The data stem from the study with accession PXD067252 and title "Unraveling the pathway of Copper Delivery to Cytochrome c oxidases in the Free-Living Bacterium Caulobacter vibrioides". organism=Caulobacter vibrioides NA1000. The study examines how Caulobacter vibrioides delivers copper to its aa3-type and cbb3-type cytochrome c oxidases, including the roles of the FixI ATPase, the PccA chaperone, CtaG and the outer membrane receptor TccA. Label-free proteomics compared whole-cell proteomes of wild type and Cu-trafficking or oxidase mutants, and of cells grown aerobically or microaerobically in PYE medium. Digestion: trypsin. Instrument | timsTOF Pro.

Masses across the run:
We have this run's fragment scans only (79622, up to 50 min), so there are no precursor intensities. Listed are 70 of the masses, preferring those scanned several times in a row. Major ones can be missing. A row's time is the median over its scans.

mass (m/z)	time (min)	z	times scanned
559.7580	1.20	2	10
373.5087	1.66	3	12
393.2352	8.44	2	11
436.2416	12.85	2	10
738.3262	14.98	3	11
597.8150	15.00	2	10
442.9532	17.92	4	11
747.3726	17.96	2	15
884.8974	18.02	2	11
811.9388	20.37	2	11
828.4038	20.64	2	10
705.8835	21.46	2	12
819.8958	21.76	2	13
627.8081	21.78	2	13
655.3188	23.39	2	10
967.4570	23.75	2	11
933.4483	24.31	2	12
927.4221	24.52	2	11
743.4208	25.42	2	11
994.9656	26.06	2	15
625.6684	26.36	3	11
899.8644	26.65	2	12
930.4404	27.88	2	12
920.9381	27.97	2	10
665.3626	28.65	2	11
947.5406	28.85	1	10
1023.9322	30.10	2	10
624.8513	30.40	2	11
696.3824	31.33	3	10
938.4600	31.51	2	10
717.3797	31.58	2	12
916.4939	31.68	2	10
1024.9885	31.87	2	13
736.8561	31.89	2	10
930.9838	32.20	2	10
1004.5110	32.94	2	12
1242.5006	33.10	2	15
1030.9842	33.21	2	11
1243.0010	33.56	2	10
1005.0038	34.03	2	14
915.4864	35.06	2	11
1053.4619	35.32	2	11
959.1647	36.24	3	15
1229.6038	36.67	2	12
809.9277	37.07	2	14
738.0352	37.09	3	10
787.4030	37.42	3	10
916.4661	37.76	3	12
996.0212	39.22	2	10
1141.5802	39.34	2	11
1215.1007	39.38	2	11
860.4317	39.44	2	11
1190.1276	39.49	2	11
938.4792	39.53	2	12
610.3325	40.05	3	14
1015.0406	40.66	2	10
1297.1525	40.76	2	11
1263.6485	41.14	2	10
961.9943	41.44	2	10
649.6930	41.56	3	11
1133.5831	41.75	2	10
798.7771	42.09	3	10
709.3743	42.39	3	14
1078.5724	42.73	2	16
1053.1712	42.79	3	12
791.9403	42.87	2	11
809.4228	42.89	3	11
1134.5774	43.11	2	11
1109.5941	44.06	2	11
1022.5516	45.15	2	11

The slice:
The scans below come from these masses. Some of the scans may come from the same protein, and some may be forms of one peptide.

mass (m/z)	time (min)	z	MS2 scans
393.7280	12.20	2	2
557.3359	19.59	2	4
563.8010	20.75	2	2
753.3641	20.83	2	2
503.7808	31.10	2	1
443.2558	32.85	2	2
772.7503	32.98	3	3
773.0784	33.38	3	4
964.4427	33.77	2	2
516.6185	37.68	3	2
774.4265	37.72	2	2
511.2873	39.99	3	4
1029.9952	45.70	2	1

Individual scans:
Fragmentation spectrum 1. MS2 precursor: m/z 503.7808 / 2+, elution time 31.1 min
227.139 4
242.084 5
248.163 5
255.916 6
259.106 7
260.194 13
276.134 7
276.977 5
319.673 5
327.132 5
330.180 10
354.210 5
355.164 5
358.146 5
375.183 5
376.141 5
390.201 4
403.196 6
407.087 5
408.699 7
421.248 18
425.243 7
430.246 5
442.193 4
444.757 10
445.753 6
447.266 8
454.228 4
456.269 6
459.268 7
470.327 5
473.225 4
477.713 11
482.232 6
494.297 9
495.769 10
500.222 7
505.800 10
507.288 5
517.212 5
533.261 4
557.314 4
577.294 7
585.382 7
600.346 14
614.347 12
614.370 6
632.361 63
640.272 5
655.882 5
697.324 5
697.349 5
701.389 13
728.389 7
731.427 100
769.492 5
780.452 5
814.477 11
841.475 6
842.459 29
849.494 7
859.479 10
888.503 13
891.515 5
Putative IDs:
  FQVEIAATK, probability 0.99
Protein: DUF192 domain-containing protein (CCNA_01452, A0A0H3C7Z0)
Marked peaks:
227.139 4 unassigned
242.084 5 unassigned
248.163 5 y2
255.916 6 unassigned
259.106 7 b2-NH3
260.194 13 unassigned
276.134 7 b2
276.977 5 unassigned
319.673 5 unassigned
327.132 5 unassigned
330.180 10 unassigned
354.210 5 unassigned
355.164 5 unassigned
358.146 5 unassigned
375.183 5 unassigned
376.141 5 unassigned
390.201 4 unassigned
403.196 6 unassigned
407.087 5 unassigned
408.699 7 unassigned
421.248 18 y8-H2O++
425.243 7 unassigned
430.246 5 y8++
442.193 4 unassigned
444.757 10 unassigned
445.753 6 unassigned
447.266 8 unassigned
454.228 4 unassigned
456.269 6 unassigned
459.268 7 unassigned
470.327 5 unassigned
473.225 4 unassigned
477.713 11 unassigned
482.232 6 unassigned
494.297 9 unassigned
495.769 10 unassigned
500.222 7 unassigned
505.800 10 unassigned
507.288 5 unassigned
517.212 5 unassigned
533.261 4 unassigned
557.314 4 unassigned
577.294 7 unassigned
585.382 7 unassigned
600.346 14 unassigned
614.347 12 y6-H2O
614.370 6 unassigned
632.361 63 y6
640.272 5 unassigned
655.882 5 unassigned
697.324 5 unassigned
697.349 5 unassigned
701.389 13 unassigned
728.389 7 unassigned
731.427 100 y7
769.492 5 unassigned
780.452 5 unassigned
814.477 11 unassigned
841.475 6 y8-H2O
842.459 29 y8-NH3
849.494 7 unassigned
859.479 10 y8
888.503 13 unassigned
891.515 5 unassigned

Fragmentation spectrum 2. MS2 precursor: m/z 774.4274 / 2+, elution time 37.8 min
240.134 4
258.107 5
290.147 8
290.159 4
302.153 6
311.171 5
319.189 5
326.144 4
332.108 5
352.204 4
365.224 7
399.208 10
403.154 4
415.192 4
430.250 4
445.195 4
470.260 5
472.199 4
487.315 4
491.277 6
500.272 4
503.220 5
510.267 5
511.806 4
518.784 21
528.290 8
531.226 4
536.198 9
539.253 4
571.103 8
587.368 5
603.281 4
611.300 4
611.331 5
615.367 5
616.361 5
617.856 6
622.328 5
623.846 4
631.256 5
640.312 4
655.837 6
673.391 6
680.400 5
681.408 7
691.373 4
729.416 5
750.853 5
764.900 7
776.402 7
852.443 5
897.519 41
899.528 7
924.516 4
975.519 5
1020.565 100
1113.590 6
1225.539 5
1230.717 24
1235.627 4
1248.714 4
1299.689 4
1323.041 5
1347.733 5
Putative IDs:
  GM(+15.99)IPLPPAVHIQMK, probability 0.45
  GMIPLPPAVHIQM(+15.99)K, probability 0.15
  other, probability 0.40
Protein: Phosphate-binding protein (CCNA_01583, A0A0H3C9T4), if the peptide is right
Marked peaks for the leading candidate:
240.134 4 unassigned
258.107 5 unassigned
290.147 8 unassigned
290.159 4 a3
302.153 6 unassigned
311.171 5 unassigned
319.189 5 unassigned
326.144 4 unassigned
332.108 5 unassigned
352.204 4 unassigned
365.224 7 unassigned
399.208 10 unassigned
403.154 4 unassigned
415.192 4 unassigned
430.250 4 unassigned
445.195 4 unassigned
470.260 5 unassigned
472.199 4 unassigned
487.315 4 unassigned
491.277 6 unassigned
500.272 4 unassigned
503.220 5 unassigned
510.267 5 b5-H2O
511.806 4 unassigned
518.784 21 unassigned
528.290 8 b5
531.226 4 unassigned
536.198 9 unassigned
539.253 4 unassigned
571.103 8 unassigned
587.368 5 unassigned
603.281 4 unassigned
611.300 4 unassigned
611.331 5 unassigned
615.367 5 unassigned
616.361 5 unassigned
617.856 6 unassigned
622.328 5 unassigned
623.846 4 unassigned
631.256 5 unassigned
640.312 4 unassigned
655.837 6 unassigned
673.391 6 unassigned
680.400 5 unassigned
681.408 7 unassigned
691.373 4 unassigned
729.416 5 unassigned
750.853 5 unassigned
764.900 7 unassigned
776.402 7 unassigned
852.443 5 unassigned
897.519 41 unassigned
899.528 7 unassigned
924.516 4 unassigned
975.519 5 unassigned
1020.565 100 y9
1113.590 6 unassigned
1225.539 5 unassigned
1230.717 24 y11
1235.627 4 unassigned
1248.714 4 unassigned
1299.689 4 unassigned
1323.041 5 unassigned
1347.733 5 unassigned

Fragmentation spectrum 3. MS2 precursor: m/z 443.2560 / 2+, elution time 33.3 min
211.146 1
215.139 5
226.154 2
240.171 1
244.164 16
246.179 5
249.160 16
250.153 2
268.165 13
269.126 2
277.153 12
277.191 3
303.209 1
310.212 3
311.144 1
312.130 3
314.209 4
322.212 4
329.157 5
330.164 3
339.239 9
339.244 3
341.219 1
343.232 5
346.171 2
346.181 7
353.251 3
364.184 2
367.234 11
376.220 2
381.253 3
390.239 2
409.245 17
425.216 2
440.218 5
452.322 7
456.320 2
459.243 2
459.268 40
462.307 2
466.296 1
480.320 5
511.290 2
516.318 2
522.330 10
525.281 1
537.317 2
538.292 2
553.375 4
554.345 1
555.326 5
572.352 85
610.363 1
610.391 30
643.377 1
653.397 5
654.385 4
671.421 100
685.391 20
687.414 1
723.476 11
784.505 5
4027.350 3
Putative IDs:
  SLYIYVK, probability 0.95
Protein: Phosphate-binding protein (CCNA_01583, A0A0H3C9T4)
Marked peaks:
211.146 1 unassigned
215.139 5 unassigned
226.154 2 unassigned
240.171 1 unassigned
244.164 16 unassigned
246.179 5 y2
249.160 16 unassigned
250.153 2 unassigned
268.165 13 unassigned
269.126 2 unassigned
277.153 12 unassigned
277.191 3 unassigned
303.209 1 unassigned
310.212 3 unassigned
311.144 1 unassigned
312.130 3 unassigned
314.209 4 unassigned
322.212 4 unassigned
329.157 5 unassigned
330.164 3 unassigned
339.239 9 unassigned
339.244 3 unassigned
341.219 1 unassigned
343.232 5 unassigned
346.171 2 unassigned
346.181 7 b3-H2O
353.251 3 unassigned
364.184 2 b3
367.234 11 unassigned
376.220 2 unassigned
381.253 3 unassigned
390.239 2 unassigned
409.245 17 y3
425.216 2 unassigned
440.218 5 unassigned
452.322 7 unassigned
456.320 2 unassigned
459.243 2 unassigned
459.268 40 b4-H2O
462.307 2 unassigned
466.296 1 unassigned
480.320 5 unassigned
511.290 2 unassigned
516.318 2 unassigned
522.330 10 y4
525.281 1 unassigned
537.317 2 unassigned
538.292 2 unassigned
553.375 4 unassigned
554.345 1 unassigned
555.326 5 unassigned
572.352 85 unassigned
610.363 1 unassigned
610.391 30 unassigned
643.377 1 unassigned
653.397 5 unassigned
654.385 4 unassigned
671.421 100 unassigned
685.391 20 y5
687.414 1 unassigned
723.476 11 unassigned
784.505 5 unassigned
4027.350 3 unassigned
Probable co-eluting peptide: TLVLLNGR, 2+, precursor 443.28. Ions: b2 215.139, b3 314.209, y5 572.352, y6 671.421, y7 784.505

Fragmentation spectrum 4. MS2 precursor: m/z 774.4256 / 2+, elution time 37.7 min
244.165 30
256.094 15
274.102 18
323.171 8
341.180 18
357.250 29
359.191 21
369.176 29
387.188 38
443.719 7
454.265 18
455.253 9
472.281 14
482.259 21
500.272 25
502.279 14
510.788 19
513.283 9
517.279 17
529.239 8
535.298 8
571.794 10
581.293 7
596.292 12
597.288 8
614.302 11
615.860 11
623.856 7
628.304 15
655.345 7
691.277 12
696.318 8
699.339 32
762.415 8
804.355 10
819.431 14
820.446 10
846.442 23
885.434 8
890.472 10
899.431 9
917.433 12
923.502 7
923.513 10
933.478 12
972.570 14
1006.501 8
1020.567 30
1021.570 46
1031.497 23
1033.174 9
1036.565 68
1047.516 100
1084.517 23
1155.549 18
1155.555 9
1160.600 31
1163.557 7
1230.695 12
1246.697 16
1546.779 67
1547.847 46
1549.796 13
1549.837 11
Putative IDs:
  GMIPLPPAVHIQM(+15.99)K, probability 0.30
  GM(+15.99)IPLPPAVHIQMK, probability 0.25
  other, probability 0.45
Protein: Phosphate-binding protein (CCNA_01583, A0A0H3C9T4), if the peptide is right
Marked peaks for the leading candidate:
244.165 30 unassigned
256.094 15 unassigned
274.102 18 unassigned
323.171 8 unassigned
341.180 18 unassigned
357.250 29 unassigned
359.191 21 unassigned
369.176 29 unassigned
387.188 38 unassigned
443.719 7 unassigned
454.265 18 unassigned
455.253 9 unassigned
472.281 14 unassigned
482.259 21 unassigned
500.272 25 unassigned
502.279 14 unassigned
510.788 19 unassigned
513.283 9 unassigned
517.279 17 unassigned
529.239 8 unassigned
535.298 8 y4
571.794 10 unassigned
581.293 7 unassigned
596.292 12 unassigned
597.288 8 unassigned
614.302 11 unassigned
615.860 11 unassigned
623.856 7 y11++
628.304 15 unassigned
655.345 7 unassigned
691.277 12 unassigned
696.318 8 unassigned
699.339 32 unassigned
762.415 8 unassigned
804.355 10 unassigned
819.431 14 unassigned
820.446 10 unassigned
846.442 23 unassigned
885.434 8 unassigned
890.472 10 unassigned
899.431 9 unassigned
917.433 12 unassigned
923.502 7 unassigned
923.513 10 unassigned
933.478 12 unassigned
972.570 14 unassigned
1006.501 8 unassigned
1020.567 30 unassigned
1021.570 46 unassigned
1031.497 23 unassigned
1033.174 9 unassigned
1036.565 68 y9
1047.516 100 unassigned
1084.517 23 unassigned
1155.549 18 unassigned
1155.555 9 unassigned
1160.600 31 unassigned
1163.557 7 unassigned
1230.695 12 unassigned
1246.697 16 y11
1546.779 67 unassigned
1547.847 46 precursor
1549.796 13 unassigned
1549.837 11 unassigned
Probable co-eluting peptide: EGSLINSDTLC(+57.02)IPK, 2+, precursor 773.89. Ions: y2 244.165, b3 274.102, y3 357.250, b4 387.188, b5 500.272, y4 517.279, y7 846.442, y9 1047.516, y10 1160.600

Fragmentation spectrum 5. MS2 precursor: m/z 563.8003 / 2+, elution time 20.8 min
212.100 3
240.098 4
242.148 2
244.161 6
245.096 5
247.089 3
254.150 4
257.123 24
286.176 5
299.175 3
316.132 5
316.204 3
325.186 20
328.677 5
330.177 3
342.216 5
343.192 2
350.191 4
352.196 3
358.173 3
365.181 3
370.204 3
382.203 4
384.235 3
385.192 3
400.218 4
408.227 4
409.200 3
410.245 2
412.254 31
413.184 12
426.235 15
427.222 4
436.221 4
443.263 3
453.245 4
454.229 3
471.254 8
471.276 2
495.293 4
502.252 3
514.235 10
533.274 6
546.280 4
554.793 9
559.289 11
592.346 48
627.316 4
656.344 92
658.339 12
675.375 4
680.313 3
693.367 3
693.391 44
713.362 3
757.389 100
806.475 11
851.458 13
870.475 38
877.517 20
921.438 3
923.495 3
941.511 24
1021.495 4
Putative IDs:
  ANALTPM(+15.99)PAPK, probability 0.99
Protein: Phosphate-binding protein (CCNA_01583, A0A0H3C9T4)
Marked peaks:
212.100 3 unassigned
240.098 4 b3-NH3
242.148 2 unassigned
244.161 6 y2
245.096 5 internal-PM(+15.99)
247.089 3 unassigned
254.150 4 unassigned
257.123 24 b3
286.176 5 internal-ALT
299.175 3 unassigned
316.132 5 internal-M(+15.99)PA
316.204 3 unassigned
325.186 20 unassigned
328.677 5 y6++
330.177 3 unassigned
342.216 5 unassigned
343.192 2 unassigned
350.191 4 unassigned
352.196 3 b4-H2O
358.173 3 unassigned
365.181 3 unassigned
370.204 3 b4
382.203 4 unassigned
384.235 3 unassigned
385.192 3 unassigned
400.218 4 internal-NALT
408.227 4 unassigned
409.200 3 unassigned
410.245 2 unassigned
412.254 31 y4
413.184 12 internal-PM(+15.99)PA
426.235 15 unassigned
427.222 4 y8-NH3++
436.221 4 unassigned
443.263 3 a5
453.245 4 b5-H2O
454.229 3 b5-NH3
471.254 8 b5
471.276 2 unassigned
495.293 4 y5-CH4SO
502.252 3 unassigned
514.235 10 unassigned
533.274 6 unassigned
546.280 4 unassigned
554.793 9 precursor-H2O++
559.289 11 y5
592.346 48 y6-CH4SO
627.316 4 unassigned
656.344 92 y6
658.339 12 unassigned
675.375 4 unassigned
680.313 3 unassigned
693.367 3 unassigned
693.391 44 y7-CH4SO
713.362 3 unassigned
757.389 100 y7
806.475 11 y8-CH4SO
851.458 13 unassigned
870.475 38 y8
877.517 20 y9-CH4SO
921.438 3 unassigned
923.495 3 y9-H2O
941.511 24 y9
1021.495 4 unassigned

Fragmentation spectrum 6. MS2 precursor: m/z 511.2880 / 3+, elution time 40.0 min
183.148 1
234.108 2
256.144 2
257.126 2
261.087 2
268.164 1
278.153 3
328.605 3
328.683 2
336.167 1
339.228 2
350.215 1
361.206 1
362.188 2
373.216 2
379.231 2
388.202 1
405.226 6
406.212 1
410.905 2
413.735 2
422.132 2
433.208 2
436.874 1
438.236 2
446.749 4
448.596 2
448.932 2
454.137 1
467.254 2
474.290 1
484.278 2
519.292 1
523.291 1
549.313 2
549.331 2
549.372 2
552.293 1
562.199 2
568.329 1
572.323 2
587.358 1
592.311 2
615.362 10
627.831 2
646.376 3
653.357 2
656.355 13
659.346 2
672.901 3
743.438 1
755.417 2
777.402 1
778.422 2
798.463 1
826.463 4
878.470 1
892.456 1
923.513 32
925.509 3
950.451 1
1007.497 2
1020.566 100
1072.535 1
Putative IDs:
  GMIPLPPAVHIQMK, probability 0.99
Protein: Phosphate-binding protein (CCNA_01583, A0A0H3C9T4)
Marked peaks:
183.148 1 unassigned
234.108 2 unassigned
256.144 2 unassigned
257.126 2 unassigned
261.087 2 unassigned
268.164 1 internal-PAV
278.153 3 y2
328.605 3 unassigned
328.683 2 y5++
336.167 1 unassigned
339.228 2 unassigned
350.215 1 unassigned
361.206 1 unassigned
362.188 2 unassigned
373.216 2 unassigned
379.231 2 unassigned
388.202 1 y3-H2O
405.226 6 internal-PAVH
406.212 1 y3
410.905 2 y11+++
413.735 2 y7++
422.132 2 unassigned
433.208 2 unassigned
436.874 1 unassigned
438.236 2 unassigned
446.749 4 unassigned
448.596 2 unassigned
448.932 2 unassigned
454.137 1 unassigned
467.254 2 unassigned
474.290 1 unassigned
484.278 2 unassigned
519.292 1 y4
523.291 1 unassigned
549.313 2 unassigned
549.331 2 unassigned
549.372 2 unassigned
552.293 1 unassigned
562.199 2 unassigned
568.329 1 unassigned
572.323 2 unassigned
587.358 1 unassigned
592.311 2 unassigned
615.362 10 internal-PPAVHI
627.831 2 unassigned
646.376 3 unassigned
653.357 2 unassigned
656.355 13 y5
659.346 2 unassigned
672.901 3 unassigned
743.438 1 unassigned
755.417 2 y6
777.402 1 unassigned
778.422 2 unassigned
798.463 1 unassigned
826.463 4 y7
878.470 1 unassigned
892.456 1 unassigned
923.513 32 y8
925.509 3 unassigned
950.451 1 unassigned
1007.497 2 unassigned
1020.566 100 y9
1072.535 1 unassigned

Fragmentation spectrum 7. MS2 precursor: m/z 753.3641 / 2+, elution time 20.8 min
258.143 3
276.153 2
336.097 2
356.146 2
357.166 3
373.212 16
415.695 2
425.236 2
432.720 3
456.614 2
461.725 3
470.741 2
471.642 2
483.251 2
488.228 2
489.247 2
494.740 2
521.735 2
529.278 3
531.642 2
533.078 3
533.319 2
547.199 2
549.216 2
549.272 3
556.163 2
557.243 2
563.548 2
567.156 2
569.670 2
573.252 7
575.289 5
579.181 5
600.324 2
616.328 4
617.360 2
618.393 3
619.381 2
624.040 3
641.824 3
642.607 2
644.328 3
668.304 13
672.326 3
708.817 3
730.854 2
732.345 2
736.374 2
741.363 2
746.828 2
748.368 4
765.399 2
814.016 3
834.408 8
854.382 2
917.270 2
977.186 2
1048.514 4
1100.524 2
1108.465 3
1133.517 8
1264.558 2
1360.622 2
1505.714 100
Putative IDs:
  M(+15.99)SPRSPQATPDFR, probability 0.30
  other, probability 0.70
Protein: a variant or close relative of DUF192 domain-containing protein (CCNA_01452, A0A0H3C7Z0), if the peptide is right
Marked peaks:
258.143 3 unassigned
276.153 2 unassigned
336.097 2 unassigned
356.146 2 unassigned
357.166 3 unassigned
373.212 16 unassigned
415.695 2 unassigned
425.236 2 unassigned
432.720 3 unassigned
456.614 2 unassigned
461.725 3 unassigned
470.741 2 unassigned
471.642 2 unassigned
483.251 2 unassigned
488.228 2 b4
489.247 2 unassigned
494.740 2 unassigned
521.735 2 unassigned
529.278 3 unassigned
531.642 2 unassigned
533.078 3 unassigned
533.319 2 unassigned
547.199 2 unassigned
549.216 2 unassigned
549.272 3 unassigned
556.163 2 unassigned
557.243 2 b5-H2O
563.548 2 unassigned
567.156 2 unassigned
569.670 2 unassigned
573.252 7 unassigned
575.289 5 unassigned
579.181 5 unassigned
600.324 2 unassigned
616.328 4 unassigned
617.360 2 unassigned
618.393 3 unassigned
619.381 2 unassigned
624.040 3 unassigned
641.824 3 unassigned
642.607 2 unassigned
644.328 3 unassigned
668.304 13 unassigned
672.326 3 b6
708.817 3 unassigned
730.854 2 unassigned
732.345 2 unassigned
736.374 2 b7-CH4SO
741.363 2 unassigned
746.828 2 unassigned
748.368 4 unassigned
765.399 2 unassigned
814.016 3 unassigned
834.408 8 y7
854.382 2 b8-NH3
917.270 2 unassigned
977.186 2 unassigned
1048.514 4 unassigned
1100.524 2 unassigned
1108.465 3 unassigned
1133.517 8 unassigned
1264.558 2 unassigned
1360.622 2 unassigned
1505.714 100 precursor

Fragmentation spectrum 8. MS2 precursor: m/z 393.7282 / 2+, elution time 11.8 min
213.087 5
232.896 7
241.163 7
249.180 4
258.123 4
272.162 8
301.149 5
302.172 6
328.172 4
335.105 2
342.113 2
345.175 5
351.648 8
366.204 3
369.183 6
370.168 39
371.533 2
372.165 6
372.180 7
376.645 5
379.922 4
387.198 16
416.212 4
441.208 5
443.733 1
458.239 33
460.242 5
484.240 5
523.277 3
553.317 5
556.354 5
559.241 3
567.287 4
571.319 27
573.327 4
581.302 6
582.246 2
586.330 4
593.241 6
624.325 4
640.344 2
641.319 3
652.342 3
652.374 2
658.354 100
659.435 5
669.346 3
Putative IDs:
  KSLAPDR, probability 0.99
Protein: DUF192 domain-containing protein (CCNA_01452, A0A0H3C7Z0)
Marked peaks:
213.087 5 internal-PD
232.896 7 unassigned
241.163 7 unassigned
249.180 4 unassigned
258.123 4 unassigned
272.162 8 internal-SLA
301.149 5 unassigned
302.172 6 unassigned
328.172 4 unassigned
335.105 2 unassigned
342.113 2 unassigned
345.175 5 unassigned
351.648 8 unassigned
366.204 3 unassigned
369.183 6 y3-H2O
370.168 39 y3-NH3
371.533 2 unassigned
372.165 6 unassigned
372.180 7 unassigned
376.645 5 unassigned
379.922 4 unassigned
387.198 16 y3
416.212 4 unassigned
441.208 5 y4-NH3
443.733 1 unassigned
458.239 33 y4
460.242 5 unassigned
484.240 5 unassigned
523.277 3 unassigned
553.317 5 y5-H2O
556.354 5 unassigned
559.241 3 unassigned
567.287 4 unassigned
571.319 27 y5
573.327 4 unassigned
581.302 6 unassigned
582.246 2 unassigned
586.330 4 unassigned
593.241 6 unassigned
624.325 4 unassigned
640.344 2 y6-H2O
641.319 3 y6-NH3
652.342 3 unassigned
652.374 2 unassigned
658.354 100 y6
659.435 5 unassigned
669.346 3 unassigned

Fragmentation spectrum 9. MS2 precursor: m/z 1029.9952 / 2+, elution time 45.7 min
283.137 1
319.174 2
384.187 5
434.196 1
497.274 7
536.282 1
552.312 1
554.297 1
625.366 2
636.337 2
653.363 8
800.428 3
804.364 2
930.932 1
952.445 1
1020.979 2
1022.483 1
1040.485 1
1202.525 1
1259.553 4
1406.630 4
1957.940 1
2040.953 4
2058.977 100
Putative IDs:
  TPNALGVFGYSFLEEN(+0.98)GSR, probability 0.98
Protein: Phosphate-binding protein (CCNA_01583, A0A0H3C9T4)
Marked peaks:
283.137 1 unassigned
319.174 2 y3
384.187 5 b4
434.196 1 y4
497.274 7 b5
536.282 1 b6-H2O
552.312 1 internal-PNALGV
554.297 1 b6
625.366 2 a7
636.337 2 b7-NH3
653.363 8 b7
800.428 3 b8
804.364 2 unassigned
930.932 1 y17++
952.445 1 y8
1020.979 2 precursor-H2O++
1022.483 1 unassigned
1040.485 1 unassigned
1202.525 1 y10
1259.553 4 y11
1406.630 4 y12
1957.940 1 y18
2040.953 4 unassigned
2058.977 100 precursor

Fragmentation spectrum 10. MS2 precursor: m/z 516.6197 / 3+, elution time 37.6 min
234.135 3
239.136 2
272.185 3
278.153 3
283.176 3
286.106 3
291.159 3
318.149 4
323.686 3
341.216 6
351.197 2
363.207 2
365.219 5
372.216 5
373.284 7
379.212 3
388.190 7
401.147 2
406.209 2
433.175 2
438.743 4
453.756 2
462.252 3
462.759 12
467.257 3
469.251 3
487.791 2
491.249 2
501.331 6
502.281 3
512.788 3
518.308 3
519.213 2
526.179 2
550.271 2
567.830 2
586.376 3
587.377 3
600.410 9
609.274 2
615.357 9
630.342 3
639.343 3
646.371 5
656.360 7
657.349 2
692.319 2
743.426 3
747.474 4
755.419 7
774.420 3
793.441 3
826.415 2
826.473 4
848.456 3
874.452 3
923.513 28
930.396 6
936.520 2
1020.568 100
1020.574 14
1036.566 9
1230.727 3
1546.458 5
Relative to scan 6, the neutral mass is about 16.00 Da heavier. Recurring here: that scan's y2, y3, y5, y6, y7, y8 and y9.
Putative IDs:
  GM(+15.99)IPLPPAVHIQMK, probability 0.99
Protein: Phosphate-binding protein (CCNA_01583, A0A0H3C9T4)
Marked peaks:
234.135 3 unassigned
239.136 2 unassigned
272.185 3 unassigned
278.153 3 y2
283.176 3 unassigned
286.106 3 unassigned
291.159 3 unassigned
318.149 4 b3
323.686 3 unassigned
341.216 6 unassigned
351.197 2 unassigned
363.207 2 unassigned
365.219 5 internal-PPAV
372.216 5 unassigned
373.284 7 unassigned
379.212 3 internal-HIQ
388.190 7 unassigned
401.147 2 unassigned
406.209 2 y3
433.175 2 unassigned
438.743 4 unassigned
453.756 2 y8-NH3++
462.252 3 y8++
462.759 12 unassigned
467.257 3 unassigned
469.251 3 unassigned
487.791 2 unassigned
491.249 2 unassigned
501.331 6 unassigned
502.281 3 y9-NH3++
512.788 3 unassigned
518.308 3 internal-PAVHI
519.213 2 unassigned
526.179 2 unassigned
550.271 2 unassigned
567.830 2 unassigned
586.376 3 unassigned
587.377 3 unassigned
600.410 9 unassigned
609.274 2 unassigned
615.357 9 unassigned
630.342 3 unassigned
639.343 3 unassigned
646.371 5 internal-PAVHIQ
656.360 7 y5
657.349 2 unassigned
692.319 2 unassigned
743.426 3 unassigned
747.474 4 unassigned
755.419 7 y6
774.420 3 unassigned
793.441 3 b8
826.415 2 unassigned
826.473 4 y7
848.456 3 unassigned
874.452 3 unassigned
923.513 28 y8
930.396 6 unassigned
936.520 2 unassigned
1020.568 100 y9
1020.574 14 unassigned
1036.566 9 unassigned
1230.727 3 y11
1546.458 5 unassigned

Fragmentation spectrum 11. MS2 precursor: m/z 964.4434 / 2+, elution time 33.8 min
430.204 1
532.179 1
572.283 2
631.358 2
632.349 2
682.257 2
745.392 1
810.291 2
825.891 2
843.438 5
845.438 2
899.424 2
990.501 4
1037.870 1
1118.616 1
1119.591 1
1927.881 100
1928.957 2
Putative IDs:
  MFC(+57.02)GGAGEKFPDIANASR, probability 0.60
  other, probability 0.40
Protein: Phosphate-binding protein (CCNA_01583, A0A0H3C9T4), if the peptide is right
Marked peaks:
430.204 1 y4-NH3
532.179 1 unassigned
572.283 2 unassigned
631.358 2 y6
632.349 2 unassigned
682.257 2 unassigned
745.392 1 y15++
810.291 2 b8
825.891 2 unassigned
843.438 5 y8
845.438 2 unassigned
899.424 2 unassigned
990.501 4 y9
1037.870 1 unassigned
1118.616 1 y10
1119.591 1 unassigned
1927.881 100 precursor
1928.957 2 unassigned

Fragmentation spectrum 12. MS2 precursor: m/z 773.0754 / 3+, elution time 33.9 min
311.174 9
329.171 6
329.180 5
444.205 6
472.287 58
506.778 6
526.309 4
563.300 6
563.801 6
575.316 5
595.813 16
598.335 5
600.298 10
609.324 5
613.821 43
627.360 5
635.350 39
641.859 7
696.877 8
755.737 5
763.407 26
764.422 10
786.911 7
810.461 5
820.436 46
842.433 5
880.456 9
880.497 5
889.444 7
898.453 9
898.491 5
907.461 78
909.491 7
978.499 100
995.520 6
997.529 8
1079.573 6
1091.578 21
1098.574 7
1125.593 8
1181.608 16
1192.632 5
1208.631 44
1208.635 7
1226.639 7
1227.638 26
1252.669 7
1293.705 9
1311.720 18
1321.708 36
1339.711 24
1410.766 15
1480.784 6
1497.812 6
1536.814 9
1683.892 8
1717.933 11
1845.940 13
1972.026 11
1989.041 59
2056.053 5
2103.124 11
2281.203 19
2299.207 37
Putative IDs:
  GASIN(+0.98)GVKPTAQTIASGQYPLSR, probability 0.95
Protein: Phosphate-binding protein (CCNA_01583, A0A0H3C9T4)
Marked peaks:
311.174 9 b4-H2O
329.171 6 unassigned
329.180 5 b4
444.205 6 b5
472.287 58 y4
506.778 6 unassigned
526.309 4 unassigned
563.300 6 b12++
563.801 6 b12++ isotope
575.316 5 unassigned
595.813 16 unassigned
598.335 5 unassigned
600.298 10 b7
609.324 5 unassigned
613.821 43 b13++
627.360 5 unassigned
635.350 39 y5
641.859 7 unassigned
696.877 8 b15-H2O++
755.737 5 unassigned
763.407 26 y6
764.422 10 unassigned
786.911 7 y15-NH3++
810.461 5 unassigned
820.436 46 y7
842.433 5 unassigned
880.456 9 unassigned
880.497 5 unassigned
889.444 7 y8-H2O
898.453 9 unassigned
898.491 5 unassigned
907.461 78 y8
909.491 7 unassigned
978.499 100 y9
995.520 6 unassigned
997.529 8 b11
1079.573 6 unassigned
1091.578 21 y10
1098.574 7 unassigned
1125.593 8 b12
1181.608 16 unassigned
1192.632 5 y11
1208.631 44 b13-H2O
1208.635 7 unassigned
1226.639 7 b13
1227.638 26 unassigned
1252.669 7 unassigned
1293.705 9 unassigned
1311.720 18 a14
1321.708 36 b14-H2O
1339.711 24 b14
1410.766 15 b15
1480.784 6 b16-NH3
1497.812 6 b16
1536.814 9 b17-H2O
1683.892 8 unassigned
1717.933 11 y16
1845.940 13 b19
1972.026 11 y19-NH3
1989.041 59 y19
2056.053 5 b21
2103.124 11 unassigned
2281.203 19 unassigned
2299.207 37 unassigned

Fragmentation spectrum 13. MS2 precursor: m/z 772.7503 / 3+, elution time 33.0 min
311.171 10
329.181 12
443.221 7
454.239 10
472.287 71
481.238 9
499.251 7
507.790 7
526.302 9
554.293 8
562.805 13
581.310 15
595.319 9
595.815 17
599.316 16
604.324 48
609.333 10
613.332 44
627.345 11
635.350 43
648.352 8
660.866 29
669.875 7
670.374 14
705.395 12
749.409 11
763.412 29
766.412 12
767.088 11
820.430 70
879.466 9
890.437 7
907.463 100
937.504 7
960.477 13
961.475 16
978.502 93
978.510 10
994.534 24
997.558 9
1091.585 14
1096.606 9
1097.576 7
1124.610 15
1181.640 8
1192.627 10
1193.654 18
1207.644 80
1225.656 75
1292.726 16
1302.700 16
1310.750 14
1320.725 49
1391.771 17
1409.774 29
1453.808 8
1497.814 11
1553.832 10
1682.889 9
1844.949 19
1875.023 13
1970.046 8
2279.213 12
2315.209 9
Compared with scan 12, the neutral mass is about 0.98 Da lighter. Shared peaks include that scan's y4, y5, y6, y7, y8, y9, y10 and y11. Moved by the same mass, divided by the ion's charge: that scan's b5 to 443.221, b7 to 599.316, b12 to 1124.610, b12++ to 562.805, b13 to 1225.656.
Putative IDs:
  GASINGVKPTAQTIASGQYPLSR, probability 0.99
Protein: Phosphate-binding protein (CCNA_01583, A0A0H3C9T4)
Marked peaks:
311.171 10 b4-H2O
329.181 12 b4
443.221 7 b5
454.239 10 y8++
472.287 71 y4
481.238 9 y9-NH3++
499.251 7 internal-PTAQT
507.790 7 unassigned
526.302 9 unassigned
554.293 8 b12-NH3++
562.805 13 b12++
581.310 15 b7-H2O
595.319 9 unassigned
595.815 17 unassigned
599.316 16 b7
604.324 48 b13-H2O++
609.333 10 unassigned
613.332 44 b13++
627.345 11 unassigned
635.350 43 y5
648.352 8 unassigned
660.866 29 b14-H2O++
669.875 7 b14++
670.374 14 unassigned
705.395 12 b15++
749.409 11 unassigned
763.412 29 y6
766.412 12 unassigned
767.088 11 unassigned
820.430 70 y7
879.466 9 unassigned
890.437 7 y8-NH3
907.463 100 y8
937.504 7 y18++
960.477 13 y9-H2O
961.475 16 y9-NH3
978.502 93 y9
978.510 10 unassigned
994.534 24 y19++
997.558 9 unassigned
1091.585 14 y10
1096.606 9 a12
1097.576 7 unassigned
1124.610 15 b12
1181.640 8 unassigned
1192.627 10 y11
1193.654 18 unassigned
1207.644 80 b13-H2O
1225.656 75 b13
1292.726 16 unassigned
1302.700 16 y12-H2O
1310.750 14 unassigned
1320.725 49 b14-H2O
1391.771 17 b15-H2O
1409.774 29 b15
1453.808 8 unassigned
1497.814 11 unassigned
1553.832 10 b17
1682.889 9 unassigned
1844.949 19 b19
1875.023 13 unassigned
1970.046 8 y19-H2O
2279.213 12 unassigned
2315.209 9 unassigned

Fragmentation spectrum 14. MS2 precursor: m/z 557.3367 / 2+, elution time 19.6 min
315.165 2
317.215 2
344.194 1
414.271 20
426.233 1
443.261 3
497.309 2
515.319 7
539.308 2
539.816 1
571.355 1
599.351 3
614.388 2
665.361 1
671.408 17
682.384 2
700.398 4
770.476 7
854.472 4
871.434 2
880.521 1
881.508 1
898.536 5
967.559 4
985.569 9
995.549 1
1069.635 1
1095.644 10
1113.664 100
Putative IDs:
  KSQVGVTPGLK, probability 0.99
Protein: Phosphate-binding protein (CCNA_01583, A0A0H3C9T4)
Marked peaks:
315.165 2 internal-SQV
317.215 2 y3
344.194 1 b3
414.271 20 y4
426.233 1 b4-NH3
443.261 3 b4
497.309 2 y5-H2O
515.319 7 y5
539.308 2 unassigned
539.816 1 unassigned
571.355 1 a6
599.351 3 b6
614.388 2 y6
665.361 1 unassigned
671.408 17 y7
682.384 2 b7-H2O
700.398 4 b7
770.476 7 y8
854.472 4 b9
871.434 2 unassigned
880.521 1 y9-H2O
881.508 1 y9-NH3
898.536 5 y9
967.559 4 b10
985.569 9 y10
995.549 1 unassigned
1069.635 1 unassigned
1095.644 10 unassigned
1113.664 100 precursor

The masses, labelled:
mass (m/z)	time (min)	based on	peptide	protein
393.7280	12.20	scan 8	KSLAPDR	DUF192 domain-containing protein (A0A0H3C7Z0)
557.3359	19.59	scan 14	KSQVGVTPGLK	Phosphate-binding protein (A0A0H3C9T4)
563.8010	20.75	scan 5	ANALTPM(+15.99)PAPK	Phosphate-binding protein (A0A0H3C9T4)
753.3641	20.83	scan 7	M(+15.99)SPRSPQATPDFR (only a guess)	a variant or close relative of DUF192 domain-containing protein (A0A0H3C7Z0), if the peptide is right
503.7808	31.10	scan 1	FQVEIAATK	DUF192 domain-containing protein (A0A0H3C7Z0)
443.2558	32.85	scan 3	SLYIYVK	Phosphate-binding protein (A0A0H3C9T4)
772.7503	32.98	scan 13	GASINGVKPTAQTIASGQYPLSR	Phosphate-binding protein (A0A0H3C9T4)
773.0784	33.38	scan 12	GASIN(+0.98)GVKPTAQTIASGQYPLSR	Phosphate-binding protein (A0A0H3C9T4)
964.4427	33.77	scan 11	MFC(+57.02)GGAGEKFPDIANASR (uncertain)	Phosphate-binding protein (A0A0H3C9T4), if the peptide is right
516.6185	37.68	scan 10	GM(+15.99)IPLPPAVHIQMK	Phosphate-binding protein (A0A0H3C9T4)
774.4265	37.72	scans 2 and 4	GM(+15.99)IPLPPAVHIQMK (only a guess)	Phosphate-binding protein (A0A0H3C9T4), if the peptide is right
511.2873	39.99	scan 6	GMIPLPPAVHIQMK	Phosphate-binding protein (A0A0H3C9T4)
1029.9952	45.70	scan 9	TPNALGVFGYSFLEEN(+0.98)GSR	Phosphate-binding protein (A0A0H3C9T4)

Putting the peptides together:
- Scans 1 and 8: 2 peptides of DUF192 domain-containing protein (CCNA_01452, A0A0H3C7Z0). These scans cover residues 75-83 and 94-100 of its 184 residues. Scan 7 may belong here too.
- Scans 3, 5, 6, 9, 10, 12, 13 and 14: 6 peptides of Phosphate-binding protein (CCNA_01583, A0A0H3C9T4). These scans cover residues 236-254, 257-297, 319-332 and 335-345 of its 346 residues. Scans 2, 4 and 11 may belong here too.